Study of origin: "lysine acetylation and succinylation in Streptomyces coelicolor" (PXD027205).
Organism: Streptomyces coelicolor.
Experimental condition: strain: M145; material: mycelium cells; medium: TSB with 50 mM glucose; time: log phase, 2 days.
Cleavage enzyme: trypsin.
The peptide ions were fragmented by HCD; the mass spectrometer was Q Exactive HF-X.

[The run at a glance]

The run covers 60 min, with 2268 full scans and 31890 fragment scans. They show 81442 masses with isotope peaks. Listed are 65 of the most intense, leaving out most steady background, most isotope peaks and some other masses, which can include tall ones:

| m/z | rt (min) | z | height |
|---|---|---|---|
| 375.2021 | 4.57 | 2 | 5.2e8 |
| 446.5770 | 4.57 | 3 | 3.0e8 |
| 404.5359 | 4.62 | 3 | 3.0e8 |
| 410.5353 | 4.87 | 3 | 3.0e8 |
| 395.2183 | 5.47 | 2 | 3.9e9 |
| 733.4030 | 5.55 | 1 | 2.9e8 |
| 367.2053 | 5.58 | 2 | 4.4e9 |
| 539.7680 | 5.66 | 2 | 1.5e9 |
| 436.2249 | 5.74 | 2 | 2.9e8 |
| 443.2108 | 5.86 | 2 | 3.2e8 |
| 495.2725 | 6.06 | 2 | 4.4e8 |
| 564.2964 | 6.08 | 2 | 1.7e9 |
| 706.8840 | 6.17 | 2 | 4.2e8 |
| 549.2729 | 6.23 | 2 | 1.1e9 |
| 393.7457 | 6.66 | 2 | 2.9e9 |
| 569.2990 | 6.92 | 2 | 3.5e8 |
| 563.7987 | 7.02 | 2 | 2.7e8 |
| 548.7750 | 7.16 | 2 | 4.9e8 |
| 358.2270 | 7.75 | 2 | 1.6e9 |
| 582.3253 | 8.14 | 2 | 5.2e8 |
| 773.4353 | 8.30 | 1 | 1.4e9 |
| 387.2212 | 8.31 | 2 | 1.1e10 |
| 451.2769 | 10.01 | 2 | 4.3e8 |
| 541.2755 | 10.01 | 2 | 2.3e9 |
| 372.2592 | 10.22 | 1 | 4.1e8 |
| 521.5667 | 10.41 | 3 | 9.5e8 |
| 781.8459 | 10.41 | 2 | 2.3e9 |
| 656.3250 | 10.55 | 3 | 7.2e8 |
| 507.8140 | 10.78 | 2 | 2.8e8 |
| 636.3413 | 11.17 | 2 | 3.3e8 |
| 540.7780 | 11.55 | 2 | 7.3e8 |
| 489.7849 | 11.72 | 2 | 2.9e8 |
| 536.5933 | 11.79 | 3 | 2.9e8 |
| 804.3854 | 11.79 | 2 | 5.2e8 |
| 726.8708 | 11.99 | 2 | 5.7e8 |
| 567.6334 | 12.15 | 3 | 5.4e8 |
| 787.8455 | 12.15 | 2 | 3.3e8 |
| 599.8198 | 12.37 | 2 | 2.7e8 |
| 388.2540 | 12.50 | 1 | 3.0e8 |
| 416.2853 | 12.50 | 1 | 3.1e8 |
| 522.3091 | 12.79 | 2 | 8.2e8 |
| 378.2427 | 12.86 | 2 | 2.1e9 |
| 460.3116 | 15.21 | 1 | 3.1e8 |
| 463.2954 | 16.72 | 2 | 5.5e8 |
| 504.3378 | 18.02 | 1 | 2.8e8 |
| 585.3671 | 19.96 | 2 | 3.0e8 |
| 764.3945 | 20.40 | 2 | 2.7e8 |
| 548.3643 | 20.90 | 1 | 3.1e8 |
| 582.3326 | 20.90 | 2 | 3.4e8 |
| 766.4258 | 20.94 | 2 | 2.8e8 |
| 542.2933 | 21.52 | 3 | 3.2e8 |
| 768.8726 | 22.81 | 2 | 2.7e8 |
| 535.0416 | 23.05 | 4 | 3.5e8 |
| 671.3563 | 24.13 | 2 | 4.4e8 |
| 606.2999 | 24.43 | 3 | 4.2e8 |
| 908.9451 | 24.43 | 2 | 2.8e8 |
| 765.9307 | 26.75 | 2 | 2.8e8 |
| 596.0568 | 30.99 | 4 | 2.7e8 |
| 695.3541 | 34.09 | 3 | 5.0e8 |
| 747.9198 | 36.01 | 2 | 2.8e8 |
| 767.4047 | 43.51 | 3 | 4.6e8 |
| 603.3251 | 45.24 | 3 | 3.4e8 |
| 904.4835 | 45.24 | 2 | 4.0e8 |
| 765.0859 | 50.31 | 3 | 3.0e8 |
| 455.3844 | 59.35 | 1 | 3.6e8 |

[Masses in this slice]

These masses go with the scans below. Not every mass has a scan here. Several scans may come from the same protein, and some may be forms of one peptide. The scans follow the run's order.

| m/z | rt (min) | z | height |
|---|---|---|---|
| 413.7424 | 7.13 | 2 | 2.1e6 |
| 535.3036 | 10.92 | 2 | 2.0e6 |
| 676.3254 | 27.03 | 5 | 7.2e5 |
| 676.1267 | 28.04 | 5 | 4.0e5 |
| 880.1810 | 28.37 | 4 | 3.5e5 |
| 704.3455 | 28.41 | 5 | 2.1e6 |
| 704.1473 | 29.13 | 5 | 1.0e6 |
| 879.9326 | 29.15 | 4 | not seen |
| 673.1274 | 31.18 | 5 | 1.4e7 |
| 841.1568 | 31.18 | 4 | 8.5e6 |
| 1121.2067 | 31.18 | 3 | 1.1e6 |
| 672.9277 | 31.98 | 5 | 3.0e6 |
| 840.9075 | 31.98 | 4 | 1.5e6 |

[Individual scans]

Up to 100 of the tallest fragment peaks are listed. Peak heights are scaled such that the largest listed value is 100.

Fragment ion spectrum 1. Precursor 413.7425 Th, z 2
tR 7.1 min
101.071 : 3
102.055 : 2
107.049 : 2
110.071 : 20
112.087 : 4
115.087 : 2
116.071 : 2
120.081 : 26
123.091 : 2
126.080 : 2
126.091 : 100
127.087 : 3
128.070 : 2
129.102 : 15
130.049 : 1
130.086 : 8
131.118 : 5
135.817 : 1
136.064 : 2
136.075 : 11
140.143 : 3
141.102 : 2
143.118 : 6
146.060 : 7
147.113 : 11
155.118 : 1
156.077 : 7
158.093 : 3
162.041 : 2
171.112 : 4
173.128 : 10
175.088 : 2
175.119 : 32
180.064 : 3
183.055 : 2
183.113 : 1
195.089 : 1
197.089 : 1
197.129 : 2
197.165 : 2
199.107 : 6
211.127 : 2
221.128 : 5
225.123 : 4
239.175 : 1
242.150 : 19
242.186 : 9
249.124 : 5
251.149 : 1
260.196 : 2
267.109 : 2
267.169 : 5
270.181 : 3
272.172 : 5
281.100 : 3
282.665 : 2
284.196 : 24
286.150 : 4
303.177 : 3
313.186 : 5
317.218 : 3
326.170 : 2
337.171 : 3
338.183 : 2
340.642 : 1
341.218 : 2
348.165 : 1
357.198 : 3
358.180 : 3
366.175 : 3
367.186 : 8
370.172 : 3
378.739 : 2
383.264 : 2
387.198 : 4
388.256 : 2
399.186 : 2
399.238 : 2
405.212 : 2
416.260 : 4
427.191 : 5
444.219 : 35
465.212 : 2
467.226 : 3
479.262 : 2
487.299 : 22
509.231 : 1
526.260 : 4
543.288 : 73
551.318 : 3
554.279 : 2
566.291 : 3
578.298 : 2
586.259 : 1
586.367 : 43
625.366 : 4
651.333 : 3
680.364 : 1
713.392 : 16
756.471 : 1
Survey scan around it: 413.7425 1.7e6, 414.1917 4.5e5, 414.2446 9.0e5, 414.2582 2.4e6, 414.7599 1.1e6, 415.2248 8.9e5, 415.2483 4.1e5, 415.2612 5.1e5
Explained peaks:
112.087	imm. R-17
126.091	imm. K(ac)-17
143.118	imm. K(ac)
158.093	y1-17
175.119	y1
267.169	b2-17
272.172	y2
284.196	b2
357.198	y6^2+
370.172	y3-17
383.264	b3
387.198	y3
427.191	y4-17
444.219	y4
526.260	y5-17
543.288	y5
713.392	y6
Likeliest peptide: LK[Acetyl]VGDPR, 99%

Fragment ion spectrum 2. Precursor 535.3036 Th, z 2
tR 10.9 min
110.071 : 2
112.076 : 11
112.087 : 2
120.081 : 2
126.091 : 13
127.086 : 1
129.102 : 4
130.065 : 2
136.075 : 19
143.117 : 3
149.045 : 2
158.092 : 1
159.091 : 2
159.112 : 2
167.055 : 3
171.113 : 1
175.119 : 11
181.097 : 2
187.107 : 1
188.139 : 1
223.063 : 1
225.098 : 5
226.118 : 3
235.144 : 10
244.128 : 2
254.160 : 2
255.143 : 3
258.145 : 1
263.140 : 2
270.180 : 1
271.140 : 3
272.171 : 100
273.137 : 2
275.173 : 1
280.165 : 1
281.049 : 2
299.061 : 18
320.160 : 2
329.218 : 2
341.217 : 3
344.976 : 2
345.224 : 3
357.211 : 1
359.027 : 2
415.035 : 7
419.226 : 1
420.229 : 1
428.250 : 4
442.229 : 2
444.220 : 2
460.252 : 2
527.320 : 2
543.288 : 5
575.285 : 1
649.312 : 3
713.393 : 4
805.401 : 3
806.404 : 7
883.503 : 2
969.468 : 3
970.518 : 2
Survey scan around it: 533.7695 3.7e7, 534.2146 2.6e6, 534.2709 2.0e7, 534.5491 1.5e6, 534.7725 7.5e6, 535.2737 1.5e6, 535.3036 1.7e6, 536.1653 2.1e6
Compared with scan 1, the neutral mass is about 243.12 Da heavier. Recurring here: that scan's y1, y2, y4, y5 and y6. Shifted by that mass: scan 1's b2 to 527.320 (b5 here).
Explained peaks:
112.087	imm. R-17
126.091	imm. K(ac)-17
143.117	imm. K(ac)
158.092	y1-17
159.112	a2
171.113	int GL
175.119	y1
187.107	b2
226.118	b3-18
244.128	b3
254.160	y2-18
255.143	y2-17
258.145	int SGL
263.140	y5-18^2+
270.180	int K[Acetyl]V
272.171	y2
329.218	a4
341.217	int GLK[Acetyl]
357.211	b4
428.250	int SGLK[Acetyl]
442.229	int K[Acetyl]VGD
444.220	y4
527.320	b5
543.288	y5
713.393	y6
883.503	y8
Likeliest peptide: VSGLK[Acetyl]VGDPR, 99%

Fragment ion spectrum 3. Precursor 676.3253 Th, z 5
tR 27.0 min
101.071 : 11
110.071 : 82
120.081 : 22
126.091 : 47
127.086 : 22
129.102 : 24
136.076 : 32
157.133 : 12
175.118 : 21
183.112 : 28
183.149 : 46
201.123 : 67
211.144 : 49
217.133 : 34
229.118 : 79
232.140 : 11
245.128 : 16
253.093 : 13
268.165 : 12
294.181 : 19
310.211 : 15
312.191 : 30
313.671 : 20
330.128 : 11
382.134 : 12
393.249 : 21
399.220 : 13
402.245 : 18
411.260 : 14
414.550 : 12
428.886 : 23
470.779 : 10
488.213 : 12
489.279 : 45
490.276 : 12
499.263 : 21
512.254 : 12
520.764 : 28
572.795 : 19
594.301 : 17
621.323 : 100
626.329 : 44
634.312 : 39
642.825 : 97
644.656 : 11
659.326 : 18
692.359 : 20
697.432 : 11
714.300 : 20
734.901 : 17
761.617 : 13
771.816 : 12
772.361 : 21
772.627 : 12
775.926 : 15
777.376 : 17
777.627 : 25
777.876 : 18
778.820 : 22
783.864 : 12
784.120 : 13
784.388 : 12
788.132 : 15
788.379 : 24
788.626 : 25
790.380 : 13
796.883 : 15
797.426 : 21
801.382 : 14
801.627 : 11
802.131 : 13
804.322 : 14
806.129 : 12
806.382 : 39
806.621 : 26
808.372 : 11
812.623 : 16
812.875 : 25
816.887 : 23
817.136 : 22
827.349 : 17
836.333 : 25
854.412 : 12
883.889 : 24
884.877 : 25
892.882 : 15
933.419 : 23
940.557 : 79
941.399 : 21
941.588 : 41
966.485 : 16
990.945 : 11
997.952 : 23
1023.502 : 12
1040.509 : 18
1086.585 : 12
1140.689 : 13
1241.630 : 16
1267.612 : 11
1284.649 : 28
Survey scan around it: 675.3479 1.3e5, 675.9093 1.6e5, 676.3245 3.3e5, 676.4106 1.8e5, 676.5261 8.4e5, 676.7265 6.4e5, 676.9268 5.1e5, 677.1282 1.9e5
Explained peaks:
110.071	imm. H
120.081	imm. F
175.118	y1
201.123	a2
229.118	b2
232.140	y2
310.211	int PIV
313.671	y6^2+
382.134	int HDE
399.220	y7^2+
402.245	y4
428.886	y12^3+
488.213	int PFGGE
489.279	y5
512.254	y10-17^2+
520.764	y10^2+
594.301	y11^2+
626.329	y6
634.312	y12-17^2+
642.825	y12^2+
692.359	y13^2+
797.426	y7
883.889	b16-18^2+
892.882	b16^2+
941.399	b17^2+
966.485	y9-17
997.952	b18^2+
1023.502	y10-17
1040.509	y10
1267.612	y12-17
1284.649	y12
Likeliest peptide: IDTGM[Oxidation]FHVNDGTVHDEPIVPFGGEK[Carbamyl]HSGLGR, 35%

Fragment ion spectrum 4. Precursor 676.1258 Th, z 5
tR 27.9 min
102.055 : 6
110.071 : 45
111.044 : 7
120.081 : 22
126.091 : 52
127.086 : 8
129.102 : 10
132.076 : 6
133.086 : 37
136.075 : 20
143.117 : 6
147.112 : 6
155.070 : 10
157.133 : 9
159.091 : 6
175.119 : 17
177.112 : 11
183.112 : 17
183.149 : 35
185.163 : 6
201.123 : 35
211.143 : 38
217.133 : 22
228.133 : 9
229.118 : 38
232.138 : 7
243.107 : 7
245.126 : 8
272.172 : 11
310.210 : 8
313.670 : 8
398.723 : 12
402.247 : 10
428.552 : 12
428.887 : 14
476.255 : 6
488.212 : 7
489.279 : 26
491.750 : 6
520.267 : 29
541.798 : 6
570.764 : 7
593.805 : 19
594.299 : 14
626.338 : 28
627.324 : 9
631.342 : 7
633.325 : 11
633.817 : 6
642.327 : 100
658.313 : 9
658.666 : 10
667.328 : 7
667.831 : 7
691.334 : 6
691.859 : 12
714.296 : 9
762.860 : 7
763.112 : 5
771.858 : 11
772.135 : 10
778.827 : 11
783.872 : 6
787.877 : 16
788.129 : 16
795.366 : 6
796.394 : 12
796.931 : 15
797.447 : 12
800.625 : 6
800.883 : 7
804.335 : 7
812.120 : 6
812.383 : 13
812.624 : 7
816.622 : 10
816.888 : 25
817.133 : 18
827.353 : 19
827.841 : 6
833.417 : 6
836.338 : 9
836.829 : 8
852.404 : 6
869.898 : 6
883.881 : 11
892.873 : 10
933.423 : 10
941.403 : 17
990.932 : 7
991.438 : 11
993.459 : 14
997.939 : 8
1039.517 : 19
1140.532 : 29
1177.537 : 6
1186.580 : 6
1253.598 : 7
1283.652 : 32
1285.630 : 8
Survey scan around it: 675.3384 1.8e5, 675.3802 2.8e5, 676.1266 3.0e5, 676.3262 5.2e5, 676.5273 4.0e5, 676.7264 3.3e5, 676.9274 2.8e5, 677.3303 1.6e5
Explained peaks:
102.055	imm. E
110.071	imm. H
120.081	imm. F
126.091	imm. K(ac)-17
143.117	imm. K(ac)
175.119	y1
183.149	int PI-28
201.123	a2
211.143	int PI
217.133	int PF-28
228.133	int GLG
229.118	b2
232.138	y2
245.126	int PF
310.210	int PIV
313.670	y6^2+
398.723	y7^2+
402.247	y4
428.552	y12^3+
428.887	y12^3+ M+1
488.212	int PFGGE
489.279	y5
491.750	y9^2+
520.267	y10^2+
593.805	y11^2+
626.338	y6
633.325	y12-18^2+
633.817	y12-17^2+
642.327	y12^2+
658.313	int PFGGEK[Acetyl]
658.666	y18^3+
691.859	y13^2+
796.931	y15^2+
883.881	b16-18^2+
892.873	b16^2+
941.403	b17^2+
997.939	b18^2+
1039.517	y10
1186.580	y11
1283.652	y12
Likeliest peptide: IDTGM[Oxidation]FHVNDGTVHDEPIVPFGGEK[Acetyl]HSGLGR, 98%

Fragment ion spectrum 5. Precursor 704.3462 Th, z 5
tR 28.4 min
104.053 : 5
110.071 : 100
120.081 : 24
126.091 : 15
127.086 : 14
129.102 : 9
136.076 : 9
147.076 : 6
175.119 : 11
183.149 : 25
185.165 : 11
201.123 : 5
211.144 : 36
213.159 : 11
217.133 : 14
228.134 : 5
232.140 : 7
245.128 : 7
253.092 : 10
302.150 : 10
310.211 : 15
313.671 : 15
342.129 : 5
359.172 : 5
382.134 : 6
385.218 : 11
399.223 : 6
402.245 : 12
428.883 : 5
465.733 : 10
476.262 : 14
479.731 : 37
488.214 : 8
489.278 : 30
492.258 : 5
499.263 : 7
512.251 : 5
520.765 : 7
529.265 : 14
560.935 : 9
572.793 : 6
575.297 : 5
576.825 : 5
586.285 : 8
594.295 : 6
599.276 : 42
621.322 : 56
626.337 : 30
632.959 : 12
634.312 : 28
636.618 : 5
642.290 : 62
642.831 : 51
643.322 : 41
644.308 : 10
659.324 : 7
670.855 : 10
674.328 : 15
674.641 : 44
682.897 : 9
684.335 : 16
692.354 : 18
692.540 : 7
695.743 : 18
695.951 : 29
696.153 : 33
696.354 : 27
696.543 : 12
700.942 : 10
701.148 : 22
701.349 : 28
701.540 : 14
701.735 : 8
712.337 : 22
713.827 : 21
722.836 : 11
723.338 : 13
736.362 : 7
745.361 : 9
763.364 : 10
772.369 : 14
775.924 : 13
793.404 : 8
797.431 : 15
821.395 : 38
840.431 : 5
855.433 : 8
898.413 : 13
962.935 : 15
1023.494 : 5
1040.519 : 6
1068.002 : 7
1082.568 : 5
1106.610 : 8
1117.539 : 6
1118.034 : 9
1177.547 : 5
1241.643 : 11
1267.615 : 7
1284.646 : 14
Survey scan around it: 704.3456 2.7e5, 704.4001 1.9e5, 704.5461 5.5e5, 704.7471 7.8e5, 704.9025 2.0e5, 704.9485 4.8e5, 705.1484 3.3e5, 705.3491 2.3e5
Relative to scan 4, this peptide measures about 141.10 Da heavier. The peaks in common include scan 4's y1, y2, y4, y5, y6 and y6^2+.
Explained peaks:
104.053	imm. M
110.071	imm. H
120.081	imm. F
127.086	b2-17^2+
175.119	y1
183.149	int PI-28
185.165	int IV-28
201.123	int TV
211.144	int PI
213.159	int IV
217.133	int PF-28
228.134	int GLG
232.140	y2
245.128	int PF
253.092	int HD
302.150	int PFG
310.211	int PIV
313.671	y6^2+
342.129	int DEP
359.172	int PFGG
382.134	int HDE
385.218	b3
399.223	y7^2+
402.245	y4
428.883	y12^3+
479.731	b8^2+
488.214	int PFGGE
489.278	y5
492.258	y9^2+
512.251	y10-17^2+
520.765	y10^2+
529.265	b9^2+
560.935	b15^3+
586.285	b10^2+
594.295	y11^2+
599.276	b16^3+
626.337	y6
634.312	y12-17^2+
642.290	b17^3+
642.831	y12^2+
674.328	b6
674.641	b18^3+
692.354	y13^2+
700.942	precursor-17^5+
701.148	precursor-17^5+ M+1
701.349	precursor-17^5+ M+2
712.337	b19^3+
713.827	b13-18^2+
722.836	b13^2+
723.338	b13^2+ M+1
745.361	b20^3+
763.364	b14-18^2+
772.369	b14^2+
793.404	a7
797.431	y7
821.395	b7
898.413	b16^2+
962.935	b17^2+
1023.494	y10-17
1040.519	y10
1068.002	b19^2+
1117.539	b20^2+
1118.034	b20^2+ M+1
1267.615	y12-17
1284.646	y12
Likeliest peptide: RIDTGMFHVNDGTVHDEPIVPFGGEK[Carbamyl]HSGLGR, 85%

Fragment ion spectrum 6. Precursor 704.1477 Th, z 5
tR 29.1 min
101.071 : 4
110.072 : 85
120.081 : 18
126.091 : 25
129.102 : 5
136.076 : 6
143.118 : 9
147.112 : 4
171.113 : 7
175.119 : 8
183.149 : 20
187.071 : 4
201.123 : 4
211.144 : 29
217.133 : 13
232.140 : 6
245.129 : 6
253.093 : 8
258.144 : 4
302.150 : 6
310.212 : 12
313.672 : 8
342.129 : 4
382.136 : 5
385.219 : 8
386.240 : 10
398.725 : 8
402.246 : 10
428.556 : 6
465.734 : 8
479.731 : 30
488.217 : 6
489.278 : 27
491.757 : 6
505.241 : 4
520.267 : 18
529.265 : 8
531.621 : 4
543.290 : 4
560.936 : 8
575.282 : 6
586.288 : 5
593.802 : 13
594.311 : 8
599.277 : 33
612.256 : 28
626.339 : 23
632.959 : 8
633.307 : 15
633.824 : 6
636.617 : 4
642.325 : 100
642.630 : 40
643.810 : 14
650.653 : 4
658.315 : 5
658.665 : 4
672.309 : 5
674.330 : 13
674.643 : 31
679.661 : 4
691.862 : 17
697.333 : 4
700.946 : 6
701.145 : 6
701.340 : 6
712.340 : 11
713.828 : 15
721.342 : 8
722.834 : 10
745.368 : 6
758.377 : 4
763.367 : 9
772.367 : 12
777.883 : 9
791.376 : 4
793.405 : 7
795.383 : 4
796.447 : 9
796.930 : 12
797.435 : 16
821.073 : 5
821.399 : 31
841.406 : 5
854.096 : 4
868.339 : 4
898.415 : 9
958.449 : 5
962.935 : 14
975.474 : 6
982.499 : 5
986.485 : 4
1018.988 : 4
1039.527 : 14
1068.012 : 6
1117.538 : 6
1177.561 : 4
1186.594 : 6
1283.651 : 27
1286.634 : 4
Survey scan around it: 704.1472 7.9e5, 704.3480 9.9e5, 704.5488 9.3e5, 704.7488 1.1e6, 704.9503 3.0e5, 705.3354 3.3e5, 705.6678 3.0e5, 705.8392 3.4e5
Relative to scan 5, this peptide measures about 0.99 Da lighter. Shared peaks include that scan's b20^2+, b20^3+, y1, y2, y4, y5, y6 and y6^2+. Shifted by that mass, divided by the ion's charge: scan 5's y7 to 796.447, y7^2+ to 398.725, y9^2+ to 491.757, y10 to 1039.527, y10^2+ to 520.267.
Explained peaks:
110.072	imm. H
120.081	imm. F
126.091	imm. K(ac)-17
143.118	imm. K(ac)
171.113	int GL
175.119	y1
183.149	int PI-28
187.071	int GE
201.123	int TV
211.144	int PI
217.133	int PF-28
232.140	y2
245.129	int PF
253.093	int HD
258.144	int GTV
302.150	int PFG
310.212	int PIV
313.672	y6^2+
342.129	int DEP
382.136	int HDE
385.219	b3
398.725	y7^2+
402.246	y4
428.556	y12^3+
479.731	b8^2+
488.217	int PFGGE
489.278	y5
491.757	y9^2+
520.267	y10^2+
529.265	b9^2+
531.621	y15^3+
543.290	b5
560.936	b15^3+
586.288	b10^2+
593.802	y11^2+
599.277	b16^3+
626.339	y6
642.325	y12^2+
658.315	int PFGGEK[Acetyl]
658.665	y18^3+
672.309	b12^2+
674.330	b6
674.643	b18^3+
691.862	y13^2+
712.340	b19^3+
713.828	b13-18^2+
722.834	b13^2+
745.368	b20^3+
763.367	b14-18^2+
772.367	b14^2+
793.405	a7
796.447	y7
796.930	y15^2+
797.435	y15^2+ M+1
821.399	b7
898.415	b16^2+
958.449	b8
962.935	b17^2+
982.499	y9
1039.527	y10
1068.012	b19^2+
1117.538	b20^2+
1186.594	y11
1283.651	y12
Likeliest peptide: RIDTGMFHVNDGTVHDEPIVPFGGEK[Acetyl]HSGLGR, 99%

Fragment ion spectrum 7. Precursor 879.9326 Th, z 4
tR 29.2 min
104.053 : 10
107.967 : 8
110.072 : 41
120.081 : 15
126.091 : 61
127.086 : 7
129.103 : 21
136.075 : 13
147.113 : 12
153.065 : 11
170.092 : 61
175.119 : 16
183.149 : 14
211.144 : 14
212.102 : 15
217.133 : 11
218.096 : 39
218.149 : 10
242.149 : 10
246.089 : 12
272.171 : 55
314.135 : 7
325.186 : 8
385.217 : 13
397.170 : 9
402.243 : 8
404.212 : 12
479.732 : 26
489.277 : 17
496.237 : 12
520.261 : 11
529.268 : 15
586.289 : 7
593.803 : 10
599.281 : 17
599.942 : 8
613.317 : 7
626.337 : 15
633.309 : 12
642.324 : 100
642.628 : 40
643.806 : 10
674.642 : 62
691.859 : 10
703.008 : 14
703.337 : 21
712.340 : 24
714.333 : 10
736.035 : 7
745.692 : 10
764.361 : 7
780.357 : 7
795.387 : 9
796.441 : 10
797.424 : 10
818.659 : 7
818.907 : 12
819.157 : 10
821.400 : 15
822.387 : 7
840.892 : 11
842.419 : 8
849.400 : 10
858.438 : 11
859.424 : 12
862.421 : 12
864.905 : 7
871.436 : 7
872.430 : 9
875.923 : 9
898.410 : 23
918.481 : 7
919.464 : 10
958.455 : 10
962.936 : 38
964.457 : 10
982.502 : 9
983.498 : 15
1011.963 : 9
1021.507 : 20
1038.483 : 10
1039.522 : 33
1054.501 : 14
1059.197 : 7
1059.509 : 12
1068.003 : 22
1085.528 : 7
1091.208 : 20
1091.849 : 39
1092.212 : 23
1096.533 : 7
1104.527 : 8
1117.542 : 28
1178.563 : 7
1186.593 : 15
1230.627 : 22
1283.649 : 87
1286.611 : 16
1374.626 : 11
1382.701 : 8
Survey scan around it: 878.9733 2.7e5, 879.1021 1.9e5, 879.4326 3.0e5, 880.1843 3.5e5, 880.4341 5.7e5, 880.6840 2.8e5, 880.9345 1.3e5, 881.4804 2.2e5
The same neutral mass as scan 6, in a different charge state and at about the same time. Recurring here: scan 6's y9, y10, y10^2+, y11, y11^2+, y12, y12^2+ and y13^2+.
Explained peaks:
104.053	imm. M
110.072	imm. H
120.081	imm. F
126.091	imm. K(ac)-17
127.086	b2-17^2+
175.119	y1
183.149	int PI-28
211.144	int PI
385.217	b3
402.243	y4
479.732	b8^2+
489.277	y5
520.261	y10^2+
529.268	b9^2+
586.289	b10^2+
593.803	y11^2+
599.281	b16^3+
626.337	y6
642.324	y12^2+
643.806	b11^2+
674.642	b18^3+
691.859	y13^2+
712.340	b19^3+
714.333	b13-17^2+
796.441	y7
821.400	b7
840.892	b15^2+
898.410	b16^2+
958.455	b8
962.936	b17^2+
964.457	b26^3+
982.502	y9
1021.507	y10-18
1039.522	y10
1059.509	b19-17^2+
1068.003	b19^2+
1117.542	b20^2+
1186.593	y11
1283.649	y12
1286.611	b11
1382.701	y13
Likeliest peptide: RIDTGMFHVNDGTVHDEPIVPFGGEK[Acetyl]HSGLGR, 99%

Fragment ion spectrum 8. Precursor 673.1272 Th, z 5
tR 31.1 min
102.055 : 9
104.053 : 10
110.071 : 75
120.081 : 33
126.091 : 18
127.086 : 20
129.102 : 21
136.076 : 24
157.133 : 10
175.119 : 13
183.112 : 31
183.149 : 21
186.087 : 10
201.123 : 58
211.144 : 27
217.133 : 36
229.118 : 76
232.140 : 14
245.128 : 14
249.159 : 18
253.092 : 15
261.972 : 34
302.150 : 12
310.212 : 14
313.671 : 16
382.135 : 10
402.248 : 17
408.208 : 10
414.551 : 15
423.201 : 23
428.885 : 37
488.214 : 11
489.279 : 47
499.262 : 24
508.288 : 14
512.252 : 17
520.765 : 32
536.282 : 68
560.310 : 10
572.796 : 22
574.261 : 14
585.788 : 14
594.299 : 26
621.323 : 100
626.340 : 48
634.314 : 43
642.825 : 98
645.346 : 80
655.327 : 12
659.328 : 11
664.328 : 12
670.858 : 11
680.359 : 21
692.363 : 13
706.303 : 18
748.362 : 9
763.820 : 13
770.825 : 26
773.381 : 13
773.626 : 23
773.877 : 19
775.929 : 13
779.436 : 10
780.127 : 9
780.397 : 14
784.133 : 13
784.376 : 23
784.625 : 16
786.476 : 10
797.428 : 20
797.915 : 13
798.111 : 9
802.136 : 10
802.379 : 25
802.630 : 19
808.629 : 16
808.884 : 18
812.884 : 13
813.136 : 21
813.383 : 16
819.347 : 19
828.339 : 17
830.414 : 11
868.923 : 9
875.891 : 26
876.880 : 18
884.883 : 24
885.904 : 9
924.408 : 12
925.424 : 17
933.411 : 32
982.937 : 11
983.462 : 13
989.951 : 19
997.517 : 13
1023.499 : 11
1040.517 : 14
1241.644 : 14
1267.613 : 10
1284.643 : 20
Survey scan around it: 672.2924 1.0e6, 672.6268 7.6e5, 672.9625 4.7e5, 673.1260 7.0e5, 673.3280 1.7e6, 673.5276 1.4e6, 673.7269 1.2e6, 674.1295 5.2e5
Explained peaks:
102.055	imm. E
104.053	imm. M
110.071	imm. H
120.081	imm. F
175.119	y1
183.149	int PI-28
201.123	a2
211.144	int PI
217.133	int PF-28
229.118	b2
232.140	y2
245.128	int PF
253.092	int HD
302.150	int PFG
310.212	int PIV
313.671	y6^2+
382.135	int HDE
402.248	y4
428.885	y12^3+
488.214	int PFGGE
489.279	y5
512.252	y10-17^2+
520.765	y10^2+
585.788	y11-17^2+
594.299	y11^2+
626.340	y6
634.314	y12-17^2+
642.825	y12^2+
692.363	y13^2+
797.428	y7
884.883	b16^2+
924.408	b17-18^2+
933.411	b17^2+
989.951	b18^2+
1023.499	y10-17
1040.517	y10
1267.613	y12-17
1284.643	y12
Likeliest peptide: IDTGMFHVNDGTVHDEPIVPFGGEK[Carbamyl]HSGLGR, 35%

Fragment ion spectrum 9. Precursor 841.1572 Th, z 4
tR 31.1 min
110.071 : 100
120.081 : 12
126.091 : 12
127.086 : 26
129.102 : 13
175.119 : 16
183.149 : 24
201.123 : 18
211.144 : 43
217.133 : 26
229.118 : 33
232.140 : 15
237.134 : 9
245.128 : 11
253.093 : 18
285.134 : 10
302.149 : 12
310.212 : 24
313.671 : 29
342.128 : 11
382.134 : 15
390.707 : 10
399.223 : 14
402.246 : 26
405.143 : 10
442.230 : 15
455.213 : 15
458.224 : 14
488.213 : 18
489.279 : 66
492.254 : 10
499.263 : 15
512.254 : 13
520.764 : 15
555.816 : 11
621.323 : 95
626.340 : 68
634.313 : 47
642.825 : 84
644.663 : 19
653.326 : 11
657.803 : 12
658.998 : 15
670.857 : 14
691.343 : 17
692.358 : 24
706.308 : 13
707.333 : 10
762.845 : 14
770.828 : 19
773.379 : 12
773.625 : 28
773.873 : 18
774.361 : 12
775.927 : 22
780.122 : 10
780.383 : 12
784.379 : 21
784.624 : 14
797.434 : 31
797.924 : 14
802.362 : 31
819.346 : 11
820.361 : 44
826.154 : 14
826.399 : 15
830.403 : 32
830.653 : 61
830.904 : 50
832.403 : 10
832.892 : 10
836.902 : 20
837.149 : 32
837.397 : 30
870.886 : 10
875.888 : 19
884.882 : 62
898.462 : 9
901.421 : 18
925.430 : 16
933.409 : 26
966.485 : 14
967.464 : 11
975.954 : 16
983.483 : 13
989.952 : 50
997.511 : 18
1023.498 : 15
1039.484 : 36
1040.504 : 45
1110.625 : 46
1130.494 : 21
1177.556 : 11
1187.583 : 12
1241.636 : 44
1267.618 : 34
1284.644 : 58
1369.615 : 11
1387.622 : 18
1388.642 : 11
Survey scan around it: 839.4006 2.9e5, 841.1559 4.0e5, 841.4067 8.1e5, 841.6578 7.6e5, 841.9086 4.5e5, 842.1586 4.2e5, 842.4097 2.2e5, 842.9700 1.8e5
Against scan 5, the neutral mass is about 156.09 Da lighter. Shared peaks include scan 5's y6^2+, y7, y7^2+, y9^2+, y10^2+, y12, y12^2+ and y13^2+. Moved by the same mass, divided by the ion's charge: that scan's b3 to 229.118 (b2 here), b16^2+ to 820.361 (b15^2+ here), b17^2+ to 884.882 (b16^2+ here), b19^2+ to 989.952 (b18^2+ here), b20^2+ to 1039.484 (b19^2+ here).
Explained peaks:
110.071	imm. H
120.081	imm. F
175.119	y1
183.149	int PI-28
201.123	a2
211.144	int PI
217.133	int PF-28
229.118	b2
232.140	y2
237.134	int HV
245.128	int PF
253.093	int HD
285.134	int FH
302.149	int PFG
310.212	int PIV
313.671	y6^2+
342.128	int DEP
382.134	int HDE
390.707	y7-17^2+
399.223	y7^2+
402.246	y4
405.143	int DTGM
455.213	int DEPI
488.213	int PFGGE
489.279	y5
492.254	y9^2+
512.254	y10-17^2+
520.764	y10^2+
626.340	y6
634.313	y12-17^2+
642.825	y12^2+
658.998	y18^3+
692.358	y13^2+
762.845	b14^2+
774.361	a7
797.434	y7
802.362	b7
820.361	b15^2+
836.902	precursor-17^4+
837.149	precursor-17^4+ M+1
837.397	precursor-17^4+ M+2
884.882	b16^2+
901.421	b8
933.409	b17^2+
989.952	b18^2+
1023.498	y10-17
1039.484	b19^2+
1130.494	b10
1187.583	y11
1267.618	y12-17
1284.644	y12
1369.615	b13-18
1387.622	b13
Likeliest peptide: IDTGMFHVNDGTVHDEPIVPFGGEK[Carbamyl]HSGLGR, 90%

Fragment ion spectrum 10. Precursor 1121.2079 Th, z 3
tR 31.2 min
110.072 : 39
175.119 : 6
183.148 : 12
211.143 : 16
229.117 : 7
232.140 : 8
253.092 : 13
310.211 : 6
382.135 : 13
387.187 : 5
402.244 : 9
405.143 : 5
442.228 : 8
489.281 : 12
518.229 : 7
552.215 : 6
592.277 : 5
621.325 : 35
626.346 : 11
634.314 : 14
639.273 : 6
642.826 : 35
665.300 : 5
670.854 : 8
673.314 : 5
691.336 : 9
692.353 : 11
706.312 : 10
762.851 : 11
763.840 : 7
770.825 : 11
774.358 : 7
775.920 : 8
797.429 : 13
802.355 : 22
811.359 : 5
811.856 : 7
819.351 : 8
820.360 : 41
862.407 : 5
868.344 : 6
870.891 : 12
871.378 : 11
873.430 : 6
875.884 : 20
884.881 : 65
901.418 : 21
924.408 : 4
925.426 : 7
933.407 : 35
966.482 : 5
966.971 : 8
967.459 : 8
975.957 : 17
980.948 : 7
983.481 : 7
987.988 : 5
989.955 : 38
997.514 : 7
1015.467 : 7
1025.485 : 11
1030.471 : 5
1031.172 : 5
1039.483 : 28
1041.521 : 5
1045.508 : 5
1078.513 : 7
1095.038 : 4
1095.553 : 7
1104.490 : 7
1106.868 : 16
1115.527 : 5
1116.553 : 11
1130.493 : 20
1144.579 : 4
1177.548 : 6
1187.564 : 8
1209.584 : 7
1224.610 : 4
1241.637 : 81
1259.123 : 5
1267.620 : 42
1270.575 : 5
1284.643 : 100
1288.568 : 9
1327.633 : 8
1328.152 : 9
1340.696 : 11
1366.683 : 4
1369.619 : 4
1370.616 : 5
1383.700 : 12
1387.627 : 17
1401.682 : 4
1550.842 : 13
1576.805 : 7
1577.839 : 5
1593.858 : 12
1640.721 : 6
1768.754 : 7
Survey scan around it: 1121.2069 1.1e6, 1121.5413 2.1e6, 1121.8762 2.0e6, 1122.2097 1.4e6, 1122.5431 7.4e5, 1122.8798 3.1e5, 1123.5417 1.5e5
The same neutral mass and time as scan 9, whose y4, y5, y6, y7, y11, y12, y12^2+ and y13^2+ are here too. So this is probably the same peptide, though this scan can't settle it alone.
Explained peaks: none
Likeliest peptide: none found

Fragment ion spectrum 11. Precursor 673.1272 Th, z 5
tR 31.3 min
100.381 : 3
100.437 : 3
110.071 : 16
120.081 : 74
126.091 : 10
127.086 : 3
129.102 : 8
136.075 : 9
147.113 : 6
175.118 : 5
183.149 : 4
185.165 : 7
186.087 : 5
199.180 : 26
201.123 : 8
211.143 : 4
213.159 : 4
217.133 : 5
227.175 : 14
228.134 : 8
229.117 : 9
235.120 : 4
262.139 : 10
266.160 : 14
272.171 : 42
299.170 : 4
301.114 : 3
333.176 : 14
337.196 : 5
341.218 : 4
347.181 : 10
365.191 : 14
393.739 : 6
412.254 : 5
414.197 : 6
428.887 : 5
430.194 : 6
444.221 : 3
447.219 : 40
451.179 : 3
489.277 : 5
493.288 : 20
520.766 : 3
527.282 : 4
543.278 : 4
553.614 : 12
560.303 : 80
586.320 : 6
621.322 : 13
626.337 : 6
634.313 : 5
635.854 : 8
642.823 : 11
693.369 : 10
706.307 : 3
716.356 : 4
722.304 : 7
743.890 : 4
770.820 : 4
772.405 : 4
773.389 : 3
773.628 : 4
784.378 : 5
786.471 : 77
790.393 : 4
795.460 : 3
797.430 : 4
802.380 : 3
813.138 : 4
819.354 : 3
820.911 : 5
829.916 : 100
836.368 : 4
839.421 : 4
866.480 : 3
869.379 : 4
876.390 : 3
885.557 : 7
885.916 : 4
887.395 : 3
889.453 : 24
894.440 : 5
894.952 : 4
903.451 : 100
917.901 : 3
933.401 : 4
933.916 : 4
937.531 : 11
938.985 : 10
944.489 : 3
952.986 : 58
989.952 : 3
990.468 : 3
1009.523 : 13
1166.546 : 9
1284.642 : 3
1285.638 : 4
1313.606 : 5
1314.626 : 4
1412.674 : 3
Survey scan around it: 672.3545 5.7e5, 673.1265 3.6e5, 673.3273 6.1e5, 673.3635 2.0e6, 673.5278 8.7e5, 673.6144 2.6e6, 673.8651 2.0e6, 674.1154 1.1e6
Explained peaks:
110.071	imm. H
120.081	imm. F
175.118	y1
201.123	a2
229.117	b2
428.887	y12^3+
489.277	y5
520.766	y10^2+
626.337	y6
634.313	y12-17^2+
642.823	y12^2+
797.430	y7
933.401	b17^2+
989.952	b18^2+
1284.642	y12
1285.638	y12 M+1
Likeliest peptide: IDTGMFHVNDGTVHDEPIVPFGGEK[Carbamyl]HSGLGR, 35%

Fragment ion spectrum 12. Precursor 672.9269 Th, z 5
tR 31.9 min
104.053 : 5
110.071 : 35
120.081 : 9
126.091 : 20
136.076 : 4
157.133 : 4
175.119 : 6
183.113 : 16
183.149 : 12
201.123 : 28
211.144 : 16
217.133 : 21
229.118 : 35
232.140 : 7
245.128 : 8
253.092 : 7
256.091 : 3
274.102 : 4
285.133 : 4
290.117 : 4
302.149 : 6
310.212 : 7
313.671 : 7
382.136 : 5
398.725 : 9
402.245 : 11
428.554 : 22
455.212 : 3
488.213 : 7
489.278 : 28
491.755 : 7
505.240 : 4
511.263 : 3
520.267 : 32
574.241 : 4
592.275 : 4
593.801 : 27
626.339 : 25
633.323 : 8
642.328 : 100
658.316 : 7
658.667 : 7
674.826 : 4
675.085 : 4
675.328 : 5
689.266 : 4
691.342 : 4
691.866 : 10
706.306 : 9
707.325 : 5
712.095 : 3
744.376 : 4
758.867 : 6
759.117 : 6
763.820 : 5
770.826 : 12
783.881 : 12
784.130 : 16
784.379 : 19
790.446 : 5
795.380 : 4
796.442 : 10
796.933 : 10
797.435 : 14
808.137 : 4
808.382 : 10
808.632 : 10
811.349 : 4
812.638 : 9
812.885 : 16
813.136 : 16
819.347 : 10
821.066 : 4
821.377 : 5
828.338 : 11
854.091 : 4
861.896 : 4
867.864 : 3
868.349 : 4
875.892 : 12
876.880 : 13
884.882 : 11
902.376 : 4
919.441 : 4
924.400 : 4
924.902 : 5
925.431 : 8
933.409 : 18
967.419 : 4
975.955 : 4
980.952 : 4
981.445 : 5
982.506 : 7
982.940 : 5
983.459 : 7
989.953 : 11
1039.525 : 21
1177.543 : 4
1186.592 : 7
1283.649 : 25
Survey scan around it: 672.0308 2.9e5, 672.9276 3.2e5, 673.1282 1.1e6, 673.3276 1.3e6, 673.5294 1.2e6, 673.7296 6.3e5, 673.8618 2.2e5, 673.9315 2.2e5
Against scan 4, the neutral mass is about 15.99 Da lighter. Recurring here: that scan's y11, y11^2+, y12, y12^2+, y12^3+, y13^2+, y15^2+ and y18^3+. Moved by the same mass, divided by the ion's charge: scan 4's b16^2+ to 884.882, b17^2+ to 933.409, b18^2+ to 989.953.
Explained peaks:
104.053	imm. M
110.071	imm. H
120.081	imm. F
126.091	imm. K(ac)-17
175.119	y1
183.149	int PI-28
201.123	a2
211.144	int PI
217.133	int PF-28
229.118	b2
232.140	y2
245.128	int PF
253.092	int HD
256.091	int DTG-18
274.102	int DTG
285.133	int FH
290.117	int TGM
302.149	int PFG
310.212	int PIV
313.671	y6^2+
382.136	int HDE
398.725	y7^2+
402.245	y4
428.554	y12^3+
455.212	int DEPI
488.213	int PFGGE
489.278	y5
491.755	y9^2+
511.263	y10-18^2+
520.267	y10^2+
593.801	y11^2+
626.339	y6
633.323	y12-18^2+
642.328	y12^2+
658.316	int PFGGEK[Acetyl]
658.667	y18^3+
691.866	y13^2+
744.376	y21^3+
796.442	y7
796.933	y15^2+
797.435	y15^2+ M+1
811.349	b15-18^2+
884.882	b16^2+
924.400	b17-18^2+
924.902	b17-17^2+
933.409	b17^2+
980.952	b18-18^2+
981.445	b18-17^2+
982.506	y9
989.953	b18^2+
1039.525	y10
1186.592	y11
1283.649	y12
Likeliest peptide: IDTGMFHVNDGTVHDEPIVPFGGEK[Acetyl]HSGLGR, 99%

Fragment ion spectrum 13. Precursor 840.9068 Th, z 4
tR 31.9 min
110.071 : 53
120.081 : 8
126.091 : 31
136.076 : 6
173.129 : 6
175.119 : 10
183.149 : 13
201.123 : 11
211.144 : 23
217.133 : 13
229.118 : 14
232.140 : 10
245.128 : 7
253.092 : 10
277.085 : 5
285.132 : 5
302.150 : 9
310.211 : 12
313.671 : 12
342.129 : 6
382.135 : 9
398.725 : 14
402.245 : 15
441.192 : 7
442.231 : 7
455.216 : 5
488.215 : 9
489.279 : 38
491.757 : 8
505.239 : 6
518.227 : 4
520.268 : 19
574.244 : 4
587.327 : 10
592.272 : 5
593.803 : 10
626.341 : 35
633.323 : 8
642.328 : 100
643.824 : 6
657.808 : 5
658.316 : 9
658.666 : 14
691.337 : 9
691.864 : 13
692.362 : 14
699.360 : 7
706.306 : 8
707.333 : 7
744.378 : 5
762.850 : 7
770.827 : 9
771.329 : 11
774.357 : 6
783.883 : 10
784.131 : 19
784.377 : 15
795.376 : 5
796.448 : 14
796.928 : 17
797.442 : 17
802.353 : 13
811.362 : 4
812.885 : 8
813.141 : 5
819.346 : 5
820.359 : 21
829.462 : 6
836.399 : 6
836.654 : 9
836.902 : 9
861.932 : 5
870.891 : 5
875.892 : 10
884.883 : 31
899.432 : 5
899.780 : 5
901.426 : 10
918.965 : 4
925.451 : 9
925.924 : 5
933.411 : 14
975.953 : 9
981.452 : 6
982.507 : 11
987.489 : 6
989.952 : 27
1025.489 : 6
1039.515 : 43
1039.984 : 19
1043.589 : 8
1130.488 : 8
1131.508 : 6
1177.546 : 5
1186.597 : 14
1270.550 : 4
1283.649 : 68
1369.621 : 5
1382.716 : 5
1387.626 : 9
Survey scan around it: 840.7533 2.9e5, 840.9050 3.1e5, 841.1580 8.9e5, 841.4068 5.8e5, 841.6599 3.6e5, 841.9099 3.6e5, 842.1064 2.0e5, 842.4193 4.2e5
The same neutral mass as scan 12, at another charge and at about the same time. Shared peaks include scan 12's y11, y11^2+, y12, y12^2+, y13^2+, y15^2+, y18^3+ and y21^3+.
Explained peaks:
110.071	imm. H
120.081	imm. F
126.091	imm. K(ac)-17
175.119	y1
183.149	int PI-28
201.123	a2
211.144	int PI
217.133	int PF-28
229.118	b2
232.140	y2
245.128	int PF
253.092	int HD
285.132	int FH
302.150	int PFG
310.211	int PIV
313.671	y6^2+
342.129	int DEP
382.135	int HDE
398.725	y7^2+
402.245	y4
455.216	int DEPI
488.215	int PFGGE
489.279	y5
491.757	y9^2+
518.227	b5
520.268	y10^2+
593.803	y11^2+
626.341	y6
633.323	y12-18^2+
642.328	y12^2+
658.316	int PFGGEK[Acetyl]
658.666	y18^3+
691.864	y13^2+
692.362	y13^2+ M+1
744.378	y21^3+
762.850	b14^2+
774.357	a7
783.883	y29^4+
784.131	y29^4+ M+1
784.377	y29^4+ M+2
796.448	y7
796.928	y15^2+
802.353	b7
811.362	b15-18^2+
820.359	b15^2+
836.399	precursor-18^4+
836.654	precursor-17^4+
836.902	precursor-17^4+ M+1
884.883	b16^2+
901.426	b8
918.965	y17^2+
933.411	b17^2+
982.507	y9
987.489	y18^2+
989.952	b18^2+
1130.488	b10
1186.597	y11
1270.550	b12-18
1283.649	y12
1369.621	b13-18
1382.716	y13
1387.626	b13
Likeliest peptide: IDTGMFHVNDGTVHDEPIVPFGGEK[Acetyl]HSGLGR, 99%

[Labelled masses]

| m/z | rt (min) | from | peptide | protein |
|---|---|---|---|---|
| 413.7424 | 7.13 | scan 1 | LK[Acetyl]VGDPR | Aldehyde dehydrogenase (Q9X8J9) |
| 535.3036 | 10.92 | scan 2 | VSGLK[Acetyl]VGDPR | Aldehyde dehydrogenase (Q9X8J9) |
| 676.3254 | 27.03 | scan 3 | IDTGM[Oxidation]FHVNDGTVHDEPIVPFGGEK[Carbamyl]HSGLGR (only a guess) | Aldehyde dehydrogenase (Q9X8J9), if the peptide is right |
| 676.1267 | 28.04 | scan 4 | IDTGM[Oxidation]FHVNDGTVHDEPIVPFGGEK[Acetyl]HSGLGR | Aldehyde dehydrogenase (Q9X8J9) |
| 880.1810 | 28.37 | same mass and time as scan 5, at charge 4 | RIDTGMFHVNDGTVHDEPIVPFGGEK[Carbamyl]HSGLGR | Aldehyde dehydrogenase (Q9X8J9) |
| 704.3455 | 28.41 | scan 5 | RIDTGMFHVNDGTVHDEPIVPFGGEK[Carbamyl]HSGLGR | Aldehyde dehydrogenase (Q9X8J9) |
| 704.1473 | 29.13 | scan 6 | RIDTGMFHVNDGTVHDEPIVPFGGEK[Acetyl]HSGLGR | Aldehyde dehydrogenase (Q9X8J9) |
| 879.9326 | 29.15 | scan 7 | RIDTGMFHVNDGTVHDEPIVPFGGEK[Acetyl]HSGLGR | Aldehyde dehydrogenase (Q9X8J9) |
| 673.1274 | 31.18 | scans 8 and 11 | IDTGMFHVNDGTVHDEPIVPFGGEK[Carbamyl]HSGLGR (only a guess) | Aldehyde dehydrogenase (Q9X8J9), if the peptide is right |
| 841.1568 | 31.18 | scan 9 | IDTGMFHVNDGTVHDEPIVPFGGEK[Carbamyl]HSGLGR | Aldehyde dehydrogenase (Q9X8J9) |
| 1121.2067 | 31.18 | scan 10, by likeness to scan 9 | IDTGMFHVNDGTVHDEPIVPFGGEK[Carbamyl]HSGLGR | Aldehyde dehydrogenase (Q9X8J9) |
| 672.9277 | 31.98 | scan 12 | IDTGMFHVNDGTVHDEPIVPFGGEK[Acetyl]HSGLGR | Aldehyde dehydrogenase (Q9X8J9) |
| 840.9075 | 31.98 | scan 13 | IDTGMFHVNDGTVHDEPIVPFGGEK[Acetyl]HSGLGR | Aldehyde dehydrogenase (Q9X8J9) |

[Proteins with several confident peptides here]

- Scans 1, 2, 4, 5, 6, 7, 9, 12 and 13: 4 peptides of Aldehyde dehydrogenase (SCO3420, Q9X8J9). These scans cover residues 312-321 and 428-459 of its 486 residues. Scans 3, 8 and 11 may belong here too.